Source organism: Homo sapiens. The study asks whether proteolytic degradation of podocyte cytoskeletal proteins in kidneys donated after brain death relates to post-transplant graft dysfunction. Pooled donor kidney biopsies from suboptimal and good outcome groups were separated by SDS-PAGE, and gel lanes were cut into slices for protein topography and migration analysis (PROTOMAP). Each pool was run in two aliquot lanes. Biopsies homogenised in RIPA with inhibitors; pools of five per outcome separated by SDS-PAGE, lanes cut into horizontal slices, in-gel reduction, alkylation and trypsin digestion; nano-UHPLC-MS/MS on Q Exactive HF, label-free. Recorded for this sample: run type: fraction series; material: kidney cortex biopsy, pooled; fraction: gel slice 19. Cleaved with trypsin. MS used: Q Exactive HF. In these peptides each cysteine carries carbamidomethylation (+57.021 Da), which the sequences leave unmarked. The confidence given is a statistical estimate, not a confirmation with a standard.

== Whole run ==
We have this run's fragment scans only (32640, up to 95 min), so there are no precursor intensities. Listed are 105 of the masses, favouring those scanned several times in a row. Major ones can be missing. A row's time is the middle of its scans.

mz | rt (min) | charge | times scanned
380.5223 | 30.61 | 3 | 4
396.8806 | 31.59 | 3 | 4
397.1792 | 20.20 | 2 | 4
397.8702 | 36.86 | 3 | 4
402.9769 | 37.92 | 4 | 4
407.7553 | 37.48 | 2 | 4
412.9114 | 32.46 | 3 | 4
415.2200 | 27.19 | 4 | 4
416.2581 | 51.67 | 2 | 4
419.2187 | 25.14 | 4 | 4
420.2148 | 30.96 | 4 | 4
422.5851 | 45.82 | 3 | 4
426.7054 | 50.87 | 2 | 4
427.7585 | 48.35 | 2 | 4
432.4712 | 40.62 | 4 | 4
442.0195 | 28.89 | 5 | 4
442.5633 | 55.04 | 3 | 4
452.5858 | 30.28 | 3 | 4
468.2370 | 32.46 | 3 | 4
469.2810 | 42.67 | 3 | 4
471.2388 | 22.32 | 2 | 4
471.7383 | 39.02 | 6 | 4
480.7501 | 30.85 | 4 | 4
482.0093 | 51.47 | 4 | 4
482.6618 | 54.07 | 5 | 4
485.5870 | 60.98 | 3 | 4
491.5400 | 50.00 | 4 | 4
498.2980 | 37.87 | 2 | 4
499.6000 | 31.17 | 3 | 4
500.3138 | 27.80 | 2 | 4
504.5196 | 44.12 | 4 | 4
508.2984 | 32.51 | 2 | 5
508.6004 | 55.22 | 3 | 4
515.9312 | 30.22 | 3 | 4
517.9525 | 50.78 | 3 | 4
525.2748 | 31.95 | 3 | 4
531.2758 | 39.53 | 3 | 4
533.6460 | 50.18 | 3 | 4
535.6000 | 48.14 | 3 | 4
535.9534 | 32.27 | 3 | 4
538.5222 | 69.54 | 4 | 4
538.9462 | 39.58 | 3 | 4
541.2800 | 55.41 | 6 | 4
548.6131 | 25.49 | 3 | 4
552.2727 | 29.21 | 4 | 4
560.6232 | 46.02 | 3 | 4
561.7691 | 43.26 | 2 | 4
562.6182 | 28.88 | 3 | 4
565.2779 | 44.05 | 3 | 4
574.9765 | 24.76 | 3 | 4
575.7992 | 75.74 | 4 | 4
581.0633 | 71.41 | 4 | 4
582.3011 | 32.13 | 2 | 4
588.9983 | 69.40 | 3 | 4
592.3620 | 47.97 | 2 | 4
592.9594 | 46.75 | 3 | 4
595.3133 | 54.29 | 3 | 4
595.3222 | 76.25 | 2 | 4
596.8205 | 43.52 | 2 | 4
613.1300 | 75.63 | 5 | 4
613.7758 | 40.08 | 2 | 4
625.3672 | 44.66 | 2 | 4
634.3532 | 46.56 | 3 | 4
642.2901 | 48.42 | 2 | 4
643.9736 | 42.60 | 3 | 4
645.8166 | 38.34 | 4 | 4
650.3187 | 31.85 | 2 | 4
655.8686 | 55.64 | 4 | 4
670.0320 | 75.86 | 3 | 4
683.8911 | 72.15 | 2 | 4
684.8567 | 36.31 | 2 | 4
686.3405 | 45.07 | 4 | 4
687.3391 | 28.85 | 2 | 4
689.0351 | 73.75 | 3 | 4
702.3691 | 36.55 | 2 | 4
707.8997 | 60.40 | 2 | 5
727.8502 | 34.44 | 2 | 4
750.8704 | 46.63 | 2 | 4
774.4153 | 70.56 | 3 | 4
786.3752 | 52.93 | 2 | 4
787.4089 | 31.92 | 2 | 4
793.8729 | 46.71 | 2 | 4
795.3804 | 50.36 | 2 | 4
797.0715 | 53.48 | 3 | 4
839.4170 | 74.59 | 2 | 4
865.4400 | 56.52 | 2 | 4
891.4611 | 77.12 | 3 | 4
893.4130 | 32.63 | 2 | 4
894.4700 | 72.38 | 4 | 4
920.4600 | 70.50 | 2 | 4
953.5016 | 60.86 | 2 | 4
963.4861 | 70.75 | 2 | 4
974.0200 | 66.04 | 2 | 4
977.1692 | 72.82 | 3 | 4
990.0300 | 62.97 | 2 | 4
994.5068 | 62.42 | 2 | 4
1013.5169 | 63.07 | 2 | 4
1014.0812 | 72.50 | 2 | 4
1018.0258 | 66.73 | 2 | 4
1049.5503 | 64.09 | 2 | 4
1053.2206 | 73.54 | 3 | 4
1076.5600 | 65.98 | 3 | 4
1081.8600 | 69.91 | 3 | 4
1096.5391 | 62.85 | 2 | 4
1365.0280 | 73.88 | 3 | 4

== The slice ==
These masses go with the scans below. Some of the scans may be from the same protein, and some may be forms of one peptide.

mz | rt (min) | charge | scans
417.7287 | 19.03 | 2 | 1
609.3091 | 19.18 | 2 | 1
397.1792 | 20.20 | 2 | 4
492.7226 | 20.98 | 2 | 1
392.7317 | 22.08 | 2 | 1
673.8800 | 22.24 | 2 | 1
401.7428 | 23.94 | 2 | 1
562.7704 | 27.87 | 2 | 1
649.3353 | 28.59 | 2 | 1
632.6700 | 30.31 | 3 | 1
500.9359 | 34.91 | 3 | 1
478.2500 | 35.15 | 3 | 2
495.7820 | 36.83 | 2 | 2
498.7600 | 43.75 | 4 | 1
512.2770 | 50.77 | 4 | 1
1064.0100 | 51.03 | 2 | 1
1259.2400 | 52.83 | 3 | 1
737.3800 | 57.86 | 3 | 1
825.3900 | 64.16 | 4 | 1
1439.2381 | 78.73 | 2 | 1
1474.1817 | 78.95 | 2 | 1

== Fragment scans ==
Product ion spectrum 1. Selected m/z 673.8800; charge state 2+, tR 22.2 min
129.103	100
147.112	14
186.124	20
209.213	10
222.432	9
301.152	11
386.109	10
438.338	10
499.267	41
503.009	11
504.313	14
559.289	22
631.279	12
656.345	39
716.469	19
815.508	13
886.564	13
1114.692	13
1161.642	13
Fragment ions:
m/z 147.112: y1
m/z 504.313: y4
m/z 716.469: y6
m/z 886.564: y8
m/z 1161.642: y10
m/z 186.124: b2
m/z 301.152: b3
m/z 631.279: b6
m/z 129.103: y1-H2O
Sequence: GKDCAVIVTQKK, confident
Protein: Proteasome subunit alpha type-6 (PSMA6, P60900)

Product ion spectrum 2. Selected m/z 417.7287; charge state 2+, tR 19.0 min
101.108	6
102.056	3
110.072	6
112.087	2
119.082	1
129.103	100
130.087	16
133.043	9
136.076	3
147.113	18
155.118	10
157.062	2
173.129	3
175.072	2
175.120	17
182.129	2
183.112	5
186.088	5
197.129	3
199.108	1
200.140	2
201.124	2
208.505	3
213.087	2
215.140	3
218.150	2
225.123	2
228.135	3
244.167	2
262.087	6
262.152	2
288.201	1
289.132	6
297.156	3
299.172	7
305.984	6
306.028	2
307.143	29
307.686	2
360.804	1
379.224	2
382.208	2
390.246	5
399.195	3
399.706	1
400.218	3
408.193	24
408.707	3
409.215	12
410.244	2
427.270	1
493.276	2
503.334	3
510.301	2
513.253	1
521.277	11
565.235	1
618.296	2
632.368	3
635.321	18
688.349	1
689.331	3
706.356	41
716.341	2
Fragment ions:
m/z 147.113: y1
m/z 307.143: y2
m/z 408.193: y3
m/z 521.277: y4
m/z 635.321: y5
m/z 706.356: y6
m/z 200.140: b2
m/z 427.270: b4
m/z 688.349: b6
m/z 129.103: y1-H2O
m/z 130.087: y1-NH3
m/z 289.132: y2-H2O
m/z 618.296: y5-NH3
m/z 689.331: y6-NH3
m/z 182.129: b2-H2O
m/z 183.112: b2-NH3
m/z 297.156: b3-NH3
m/z 410.244: b4-NH3
m/z 510.301: b5-H2O
m/z 101.108: a1
m/z 409.215: p-NH3^2
m/z 186.088: AN internal
m/z 197.129: LT-H2O internal
m/z 215.140: LT internal
m/z 228.135: NL internal
m/z 262.087: TC internal
m/z 299.172: ANL internal
m/z 400.218: ANLT internal
m/z 133.043: immonium C(cam)
Sequence: KANLTCK, confident
Protein: Vesicle transport protein SEC20 (BNIP1, Q12981)

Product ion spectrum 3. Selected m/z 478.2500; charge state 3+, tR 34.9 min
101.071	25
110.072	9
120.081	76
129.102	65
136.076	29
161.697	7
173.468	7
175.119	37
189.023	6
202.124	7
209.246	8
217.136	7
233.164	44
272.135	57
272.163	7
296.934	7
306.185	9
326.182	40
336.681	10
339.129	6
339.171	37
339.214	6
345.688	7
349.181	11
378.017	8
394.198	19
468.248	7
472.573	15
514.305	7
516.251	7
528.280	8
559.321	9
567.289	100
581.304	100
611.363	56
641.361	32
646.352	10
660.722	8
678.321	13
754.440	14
Fragment ions:
m/z 175.119: y1
m/z 349.181: y3
m/z 559.321: y5
m/z 646.352: y6
m/z 581.304: y10^2
m/z 272.135: b2
m/z 516.251: b4
m/z 336.681: b5^2
m/z 394.198: b6^2
m/z 472.573: p-NH3^3
m/z 120.081: immonium F
Sequence: RDPFRDSPLSSR, confident
Protein: Heat shock protein beta-8 (HSPB8, Q9UJY1)

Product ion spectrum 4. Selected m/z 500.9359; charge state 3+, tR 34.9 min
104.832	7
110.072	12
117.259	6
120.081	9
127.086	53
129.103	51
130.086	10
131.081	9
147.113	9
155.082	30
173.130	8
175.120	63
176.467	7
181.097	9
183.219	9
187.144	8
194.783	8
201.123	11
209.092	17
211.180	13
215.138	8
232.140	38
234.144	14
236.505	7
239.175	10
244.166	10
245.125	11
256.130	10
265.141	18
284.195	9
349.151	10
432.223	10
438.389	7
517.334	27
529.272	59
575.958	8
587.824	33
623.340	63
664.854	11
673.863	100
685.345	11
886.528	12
Fragment ions:
m/z 175.120: y1
m/z 232.140: y2
m/z 181.097: y3^2
m/z 432.223: y4
m/z 529.272: y5
m/z 265.141: y5^2
m/z 587.824: y11^2
m/z 623.340: y12^2
m/z 673.863: y13^2
m/z 155.082: b2
m/z 256.130: b3
m/z 664.854: y13-H2O^2
m/z 127.086: a2
m/z 120.081: immonium F
Sequence: GPTATAR[Methyl]FGVPAEGR, leaning
Protein: Heat shock protein beta-8 (HSPB8, Q9UJY1), if the peptide is right

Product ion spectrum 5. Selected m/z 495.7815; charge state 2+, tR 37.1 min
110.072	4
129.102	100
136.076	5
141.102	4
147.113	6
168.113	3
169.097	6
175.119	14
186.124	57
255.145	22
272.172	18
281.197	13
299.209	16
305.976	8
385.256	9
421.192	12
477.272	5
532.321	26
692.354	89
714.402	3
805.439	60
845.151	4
Fragment ions:
m/z 175.119: y1
m/z 272.172: y2
m/z 385.256: y3
m/z 532.321: y4
m/z 692.354: y5
m/z 805.439: y6
m/z 186.124: b2
m/z 299.209: b3
m/z 255.145: y2-NH3
m/z 168.113: b2-H2O
m/z 169.097: b2-NH3
m/z 281.197: b3-H2O
m/z 421.192: ICF internal
Sequence: GKICFIPR, confident
Protein: 5-formyltetrahydrofolate cyclo-ligase (MTHFS, P49914)

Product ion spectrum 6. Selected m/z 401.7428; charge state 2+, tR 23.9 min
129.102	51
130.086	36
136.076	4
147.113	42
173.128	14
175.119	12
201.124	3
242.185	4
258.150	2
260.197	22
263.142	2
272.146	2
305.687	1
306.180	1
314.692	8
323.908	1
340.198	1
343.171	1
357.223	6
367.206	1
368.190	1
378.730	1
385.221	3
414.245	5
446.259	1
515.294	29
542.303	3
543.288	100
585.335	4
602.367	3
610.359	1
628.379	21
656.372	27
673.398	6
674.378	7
Fragment ions:
m/z 147.113: y1
m/z 260.197: y2
m/z 446.259: y4
m/z 602.367: y5
m/z 201.124: b2
m/z 357.223: b3
m/z 414.245: b4
m/z 543.288: b5
m/z 272.146: b5^2
m/z 656.372: b6
m/z 129.102: y1-H2O
m/z 130.086: y1-NH3
m/z 242.185: y2-H2O
m/z 585.335: y5-NH3
m/z 340.198: b3-NH3
m/z 263.142: b5-H2O^2
m/z 173.128: a2
m/z 515.294: a5
m/z 628.379: a6
m/z 343.171: RGE internal
Sequence: SLRGELK, confident
Protein: 5-formyltetrahydrofolate cyclo-ligase (MTHFS, P49914)

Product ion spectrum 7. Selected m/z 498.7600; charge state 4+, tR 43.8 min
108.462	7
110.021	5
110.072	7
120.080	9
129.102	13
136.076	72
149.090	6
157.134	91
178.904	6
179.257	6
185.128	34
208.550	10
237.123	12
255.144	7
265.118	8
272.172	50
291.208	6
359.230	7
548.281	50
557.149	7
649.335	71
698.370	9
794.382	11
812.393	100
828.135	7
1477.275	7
Fragment ions: none
Sequence: none found

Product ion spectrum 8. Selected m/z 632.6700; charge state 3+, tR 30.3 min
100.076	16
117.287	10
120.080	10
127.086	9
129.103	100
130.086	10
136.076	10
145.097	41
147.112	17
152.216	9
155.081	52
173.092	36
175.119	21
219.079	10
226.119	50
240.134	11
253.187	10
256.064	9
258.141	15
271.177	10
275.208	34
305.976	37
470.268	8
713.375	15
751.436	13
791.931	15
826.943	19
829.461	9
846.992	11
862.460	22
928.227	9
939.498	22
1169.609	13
Fragment ions:
m/z 147.112: y1
m/z 275.208: y2
m/z 751.436: y6
m/z 939.498: y8
m/z 470.268: y8^2
m/z 1169.609: y10
m/z 713.375: y12^2
m/z 826.943: y15^2
m/z 862.460: y16^2
m/z 173.092: b2
m/z 129.103: y1-H2O
m/z 130.086: y1-NH3
m/z 155.081: b2-H2O
m/z 226.119: b3-H2O
m/z 145.097: a2
m/z 120.080: immonium F
Sequence: ATAAGVKQTESTSFLEKK, fairly confident
Protein: Proteasome subunit alpha type-6 (PSMA6, P60900)

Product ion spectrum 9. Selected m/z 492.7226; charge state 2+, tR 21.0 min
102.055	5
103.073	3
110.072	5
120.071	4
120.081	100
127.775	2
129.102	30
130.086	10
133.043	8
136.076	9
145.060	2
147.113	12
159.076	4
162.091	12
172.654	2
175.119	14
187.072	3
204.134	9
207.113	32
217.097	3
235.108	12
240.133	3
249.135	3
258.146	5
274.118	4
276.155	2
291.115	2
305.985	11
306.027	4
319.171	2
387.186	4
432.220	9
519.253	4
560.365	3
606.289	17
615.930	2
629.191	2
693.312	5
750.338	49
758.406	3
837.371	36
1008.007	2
Fragment ions:
m/z 175.119: y1
m/z 432.220: y4
m/z 519.253: y5
m/z 606.289: y6
m/z 693.312: y7
m/z 750.338: y8
m/z 837.371: y9
m/z 235.108: b2
m/z 217.097: b2-H2O
m/z 274.118: b3-H2O
m/z 207.113: a2
m/z 145.060: SG internal
m/z 102.055: immonium E
m/z 120.081: immonium F
Sequence: FSGSSSGAER, confident
Protein: Immunoglobulin lambda variable 4-69 (IGLV4-69, A0A075B6H9)

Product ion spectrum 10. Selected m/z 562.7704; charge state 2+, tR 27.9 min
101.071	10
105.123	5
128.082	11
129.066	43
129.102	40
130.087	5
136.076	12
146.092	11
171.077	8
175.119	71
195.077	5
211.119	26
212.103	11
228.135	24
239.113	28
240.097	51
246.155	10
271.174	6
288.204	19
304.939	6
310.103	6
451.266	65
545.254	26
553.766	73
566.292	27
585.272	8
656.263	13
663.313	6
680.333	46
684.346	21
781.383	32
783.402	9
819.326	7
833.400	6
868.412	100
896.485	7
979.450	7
Fragment ions:
m/z 175.119: y1
m/z 288.204: y2
m/z 451.266: y3
m/z 566.292: y4
m/z 680.333: y5
m/z 781.383: y6
m/z 868.412: y7
m/z 271.174: y2-NH3
m/z 663.313: y5-NH3
m/z 979.450: y8-NH3
m/z 239.113: b2-H2O
m/z 240.097: b2-NH3
m/z 656.263: b6-H2O
m/z 819.326: b7-H2O
m/z 101.071: a1
m/z 553.766: p-H2O^2
m/z 136.076: immonium Y
Sequence: QQSTNDYIR, confident
Protein: CKLF-like MARVEL transmembrane domain-containing protein 4 (CMTM4, Q8IZR5)

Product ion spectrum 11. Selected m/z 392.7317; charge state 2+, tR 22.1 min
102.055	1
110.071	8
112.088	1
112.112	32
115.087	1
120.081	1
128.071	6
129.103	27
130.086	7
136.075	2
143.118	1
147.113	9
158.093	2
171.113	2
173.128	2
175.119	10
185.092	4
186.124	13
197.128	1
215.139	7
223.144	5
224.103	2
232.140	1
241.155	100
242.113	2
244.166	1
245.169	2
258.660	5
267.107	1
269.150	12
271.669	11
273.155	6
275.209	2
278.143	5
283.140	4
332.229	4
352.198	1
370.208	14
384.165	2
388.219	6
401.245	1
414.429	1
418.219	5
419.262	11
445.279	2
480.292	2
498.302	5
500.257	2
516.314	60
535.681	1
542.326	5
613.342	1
Fragment ions: none
Sequence: unassigned

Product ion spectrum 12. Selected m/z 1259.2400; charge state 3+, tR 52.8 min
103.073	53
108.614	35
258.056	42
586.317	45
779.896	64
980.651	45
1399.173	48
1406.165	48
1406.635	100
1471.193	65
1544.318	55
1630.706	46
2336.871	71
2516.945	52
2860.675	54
Fragment ions:
m/z 779.896: y13^2
m/z 1406.165: y27^2
Sequence: SGEELDGFEGEASSTSMISGASSPYQPTTEPVSQRR isolated at M+1, tentative
Protein: CKLF-like MARVEL transmembrane domain-containing protein 4 (CMTM4, Q8IZR5), if the peptide is right

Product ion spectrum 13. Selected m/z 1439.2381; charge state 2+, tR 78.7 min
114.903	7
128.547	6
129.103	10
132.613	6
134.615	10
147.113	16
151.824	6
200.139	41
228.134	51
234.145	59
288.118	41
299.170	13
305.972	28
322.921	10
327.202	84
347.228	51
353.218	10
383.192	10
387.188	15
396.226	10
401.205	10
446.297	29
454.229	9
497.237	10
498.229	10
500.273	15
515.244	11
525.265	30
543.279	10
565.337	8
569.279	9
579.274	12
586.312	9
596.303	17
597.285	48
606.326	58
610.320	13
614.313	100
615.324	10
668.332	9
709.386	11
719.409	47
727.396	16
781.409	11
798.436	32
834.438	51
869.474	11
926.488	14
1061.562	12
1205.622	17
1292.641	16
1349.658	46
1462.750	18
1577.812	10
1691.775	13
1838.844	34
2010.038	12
Fragment ions:
m/z 147.113: y1
m/z 234.145: y2
m/z 347.228: y3
m/z 446.297: y4
m/z 606.326: y5
m/z 719.409: y6
m/z 834.438: y7
m/z 1061.562: y9
m/z 1205.622: y11
m/z 1292.641: y12
m/z 1349.658: y13
m/z 1462.750: y14
m/z 228.134: b2
m/z 327.202: b3
m/z 543.279: b5
m/z 614.313: b6
m/z 727.396: b7
m/z 798.436: b8
m/z 869.474: b9
m/z 926.488: b10
m/z 129.103: y1-H2O
m/z 396.226: b4-H2O
m/z 525.265: b5-H2O
m/z 596.303: b6-H2O
m/z 597.285: b6-NH3
m/z 709.386: b7-H2O
m/z 781.409: b8-NH3
m/z 200.139: a2
m/z 288.118: SEA internal
m/z 387.188: VSEA internal
m/z 401.205: SEAI internal
Sequence: NLVSEAIAAGIFNDLGSGSNIDLCVISK, confident
Protein: Proteasome subunit beta type-7 (PSMB7, Q99436)

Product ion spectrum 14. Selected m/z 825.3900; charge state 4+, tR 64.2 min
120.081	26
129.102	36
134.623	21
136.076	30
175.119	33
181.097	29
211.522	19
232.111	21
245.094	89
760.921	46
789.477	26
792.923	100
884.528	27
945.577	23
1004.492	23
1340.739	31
Fragment ions: none
Sequence: none found

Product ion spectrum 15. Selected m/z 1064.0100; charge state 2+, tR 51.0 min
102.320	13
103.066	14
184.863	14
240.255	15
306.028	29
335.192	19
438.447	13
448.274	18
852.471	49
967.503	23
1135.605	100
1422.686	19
Fragment ions:
m/z 335.192: y3
m/z 448.274: y4
m/z 852.471: y8
m/z 967.503: y9
m/z 1135.605: y11
m/z 1422.686: y14
Sequence: AASADSTTEGTPADGFTVLSTK, fairly confident
Protein: Core histone macro-H2A.1 (MACROH2A1, O75367)

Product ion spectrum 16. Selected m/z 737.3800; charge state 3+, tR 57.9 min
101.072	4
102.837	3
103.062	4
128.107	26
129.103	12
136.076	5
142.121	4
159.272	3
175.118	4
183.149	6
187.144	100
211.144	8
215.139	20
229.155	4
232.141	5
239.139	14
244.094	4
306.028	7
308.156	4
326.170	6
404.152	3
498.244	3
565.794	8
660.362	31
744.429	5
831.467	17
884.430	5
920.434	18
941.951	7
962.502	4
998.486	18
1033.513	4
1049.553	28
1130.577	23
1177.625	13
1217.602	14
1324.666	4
Fragment ions:
m/z 175.118: y1
m/z 232.141: y2
m/z 744.429: y7
m/z 831.467: y8
m/z 962.502: y9
m/z 1049.553: y10
m/z 1177.625: y11
m/z 884.430: y16^2
m/z 941.951: y17^2
m/z 998.486: y18^2
m/z 215.139: b2
m/z 187.144: a2
m/z 244.094: NE internal
m/z 101.072: immonium Q
Sequence: TILDANEEFKSMSGTIQLGR, fairly confident
Protein: Vesicle transport protein SEC20 (BNIP1, Q12981)

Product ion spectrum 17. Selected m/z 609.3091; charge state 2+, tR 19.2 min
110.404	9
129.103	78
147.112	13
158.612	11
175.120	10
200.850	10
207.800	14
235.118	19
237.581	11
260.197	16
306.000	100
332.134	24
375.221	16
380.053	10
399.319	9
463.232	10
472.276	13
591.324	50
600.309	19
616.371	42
Fragment ions: none
Sequence: no confident match

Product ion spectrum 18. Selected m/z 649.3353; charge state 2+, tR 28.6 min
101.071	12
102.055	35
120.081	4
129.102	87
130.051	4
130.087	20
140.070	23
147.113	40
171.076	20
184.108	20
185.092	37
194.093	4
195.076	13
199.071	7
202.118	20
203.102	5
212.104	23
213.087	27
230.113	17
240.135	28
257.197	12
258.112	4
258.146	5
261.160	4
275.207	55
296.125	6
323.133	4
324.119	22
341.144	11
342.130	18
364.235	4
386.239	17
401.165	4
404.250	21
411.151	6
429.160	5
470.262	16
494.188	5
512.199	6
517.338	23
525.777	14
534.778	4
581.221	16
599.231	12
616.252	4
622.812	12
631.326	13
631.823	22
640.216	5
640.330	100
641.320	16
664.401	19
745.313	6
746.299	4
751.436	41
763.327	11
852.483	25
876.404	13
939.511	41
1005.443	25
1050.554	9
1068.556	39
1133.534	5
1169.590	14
Against scan 8, this peptide measures about 598.33 Da lighter. Recurring here: scan 8's y1, y2, y6, y8, y8^2 and y10.
Fragment ions:
m/z 147.113: y1
m/z 275.207: y2
m/z 404.250: y3
m/z 517.338: y4
m/z 664.401: y5
m/z 751.436: y6
m/z 852.483: y7
m/z 939.511: y8
m/z 470.262: y8^2
m/z 1068.556: y9
m/z 534.778: y9^2
m/z 1169.590: y10
m/z 230.113: b2
m/z 129.102: y1-H2O
m/z 130.087: y1-NH3
m/z 257.197: y2-H2O
m/z 386.239: y3-H2O
m/z 1050.554: y9-H2O
m/z 525.777: y9-H2O^2
m/z 212.104: b2-H2O
m/z 213.087: b2-NH3
m/z 341.144: b3-H2O
m/z 342.130: b3-NH3
m/z 429.160: b4-NH3
m/z 616.252: b6-H2O
m/z 763.327: b7-H2O
m/z 876.404: b8-H2O
m/z 1005.443: b9-H2O
m/z 1133.534: b10-H2O
m/z 101.071: a1
m/z 202.118: a2
m/z 640.330: p-H2O^2
m/z 240.135: EK-H2O internal
m/z 258.146: EK internal
m/z 261.160: FL internal
m/z 102.055: immonium E
m/z 120.081: immonium F
Sequence: QTESTSFLEKK, confident
Protein: Proteasome subunit alpha type-6 (PSMA6, P60900)

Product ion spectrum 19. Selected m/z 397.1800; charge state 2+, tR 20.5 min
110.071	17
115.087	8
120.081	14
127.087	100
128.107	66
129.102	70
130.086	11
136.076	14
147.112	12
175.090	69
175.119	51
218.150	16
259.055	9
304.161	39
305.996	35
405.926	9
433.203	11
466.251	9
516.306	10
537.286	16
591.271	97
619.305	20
Fragment ions:
m/z 175.119: y1
m/z 304.161: y2
m/z 433.203: y3
m/z 591.271: y5
m/z 175.090: a2
Sequence: AMSAEER, fairly confident
Protein: 5-formyltetrahydrofolate cyclo-ligase (MTHFS, P49914)

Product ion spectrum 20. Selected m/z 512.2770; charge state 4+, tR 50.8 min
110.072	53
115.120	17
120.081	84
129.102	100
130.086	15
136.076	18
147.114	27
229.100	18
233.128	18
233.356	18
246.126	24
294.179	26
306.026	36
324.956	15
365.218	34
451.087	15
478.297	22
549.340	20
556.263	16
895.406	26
Fragment ions:
m/z 147.114: y1
m/z 294.179: y2
m/z 365.218: y3
m/z 478.297: y4
m/z 549.340: y5
m/z 895.406: b7
m/z 129.102: y1-H2O
m/z 130.086: y1-NH3
m/z 246.126: a2
m/z 110.072: immonium H
m/z 120.081: immonium F
m/z 136.076: immonium Y
Sequence: CLQHQEVKPYTLALAFK, fairly confident
Protein: 5-formyltetrahydrofolate cyclo-ligase (MTHFS, P49914)

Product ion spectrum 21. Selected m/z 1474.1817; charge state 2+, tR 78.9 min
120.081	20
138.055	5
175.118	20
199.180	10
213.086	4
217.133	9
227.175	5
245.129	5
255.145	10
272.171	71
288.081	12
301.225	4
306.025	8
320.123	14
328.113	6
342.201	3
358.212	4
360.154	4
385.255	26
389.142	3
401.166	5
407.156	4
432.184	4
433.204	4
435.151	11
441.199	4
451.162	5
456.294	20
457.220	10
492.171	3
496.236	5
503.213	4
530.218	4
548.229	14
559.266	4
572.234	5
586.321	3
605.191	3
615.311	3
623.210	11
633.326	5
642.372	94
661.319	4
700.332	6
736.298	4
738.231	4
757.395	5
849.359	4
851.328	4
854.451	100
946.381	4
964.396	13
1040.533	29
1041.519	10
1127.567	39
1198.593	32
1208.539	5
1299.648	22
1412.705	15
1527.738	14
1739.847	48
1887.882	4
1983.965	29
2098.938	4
Fragment ions:
m/z 175.118: y1
m/z 272.171: y2
m/z 385.255: y3
m/z 456.294: y4
m/z 642.372: y5
m/z 757.395: y6
m/z 854.451: y7
m/z 1040.533: y8
m/z 1127.567: y9
m/z 1198.593: y10
m/z 1299.648: y11
m/z 1527.738: y13
m/z 1739.847: y15
m/z 1983.965: y17
m/z 227.175: b2
m/z 342.201: b3
m/z 661.319: b6
m/z 964.396: b9
m/z 1208.539: b11
m/z 255.145: y2-NH3
m/z 496.236: b5-H2O
m/z 700.332: b7-H2O
m/z 946.381: b9-H2O
m/z 199.180: a2
m/z 633.326: a6
m/z 213.086: DP internal
m/z 217.133: PF-CO internal
m/z 245.129: PF internal
m/z 288.081: DDG internal
m/z 320.123: DGF internal
m/z 328.113: PDD internal
m/z 360.154: DPF internal
m/z 401.166: LDDG internal
m/z 435.151: DDGF internal
m/z 441.199: PDDL internal
m/z 451.162: FGMD internal
m/z 572.234: PFPDD internal
m/z 120.081: immonium F
Sequence: LLDDGFGMDPFPDDLTASWPDWALPR, confident
Protein: Heat shock protein beta-8 (HSPB8, Q9UJY1)

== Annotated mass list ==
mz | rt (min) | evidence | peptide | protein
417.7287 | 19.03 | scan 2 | KANLTCK | BNIP1
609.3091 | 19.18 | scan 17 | unassigned | -
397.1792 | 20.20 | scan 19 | AMSAEER | MTHFS
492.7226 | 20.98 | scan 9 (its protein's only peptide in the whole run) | FSGSSSGAER | IGLV4-69 (rests on one peptide)
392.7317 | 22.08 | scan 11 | unassigned | -
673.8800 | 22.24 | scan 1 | GKDCAVIVTQKK | PSMA6
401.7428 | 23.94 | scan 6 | SLRGELK | MTHFS
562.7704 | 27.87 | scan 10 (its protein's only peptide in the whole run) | QQSTNDYIR | CMTM4 (rests on one peptide)
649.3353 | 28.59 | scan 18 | QTESTSFLEKK | PSMA6
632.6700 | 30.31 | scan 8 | ATAAGVKQTESTSFLEKK | PSMA6
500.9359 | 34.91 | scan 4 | GPTATAR[Methyl]FGVPAEGR (uncertain) | HSPB8, if the peptide is right
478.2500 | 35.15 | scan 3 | RDPFRDSPLSSR | HSPB8
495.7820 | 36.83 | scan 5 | GKICFIPR | MTHFS
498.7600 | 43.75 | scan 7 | unassigned | -
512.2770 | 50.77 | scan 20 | CLQHQEVKPYTLALAFK | MTHFS
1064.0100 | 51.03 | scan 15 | AASADSTTEGTPADGFTVLSTK | MACROH2A1
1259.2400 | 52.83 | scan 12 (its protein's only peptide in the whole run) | SGEELDGFEGEASSTSMISGASSPYQPTTEPVSQRR isolated at M+1 (uncertain) | CMTM4, if the peptide is right (rests on one peptide)
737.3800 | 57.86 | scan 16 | TILDANEEFKSMSGTIQLGR | BNIP1
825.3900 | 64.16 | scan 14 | unassigned | -
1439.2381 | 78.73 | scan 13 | NLVSEAIAAGIFNDLGSGSNIDLCVISK | PSMB7
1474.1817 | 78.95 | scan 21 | LLDDGFGMDPFPDDLTASWPDWALPR | HSPB8

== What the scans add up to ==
- Scans 1, 8 and 18: 3 peptides of Proteasome subunit alpha type-6 (PSMA6, P60900). These scans cover residues 44-55 and 165-182 of its 246 residues.
- Scans 2 and 16: 2 peptides of Vesicle transport protein SEC20 (BNIP1, Q12981). These scans cover residues 97-103 and 169-188 of its 228 residues.
- Scans 3 and 21: 2 peptides of Heat shock protein beta-8 (HSPB8, Q9UJY1). These scans cover residues 18-55 of its 196 residues. Scan 4 may belong here too.
- Scans 5, 6, 19 and 20: 4 peptides of 5-formyltetrahydrofolate cyclo-ligase (MTHFS, P49914). These scans cover residues 12-18, 23-29, 75-82 and 160-176 of its 203 residues.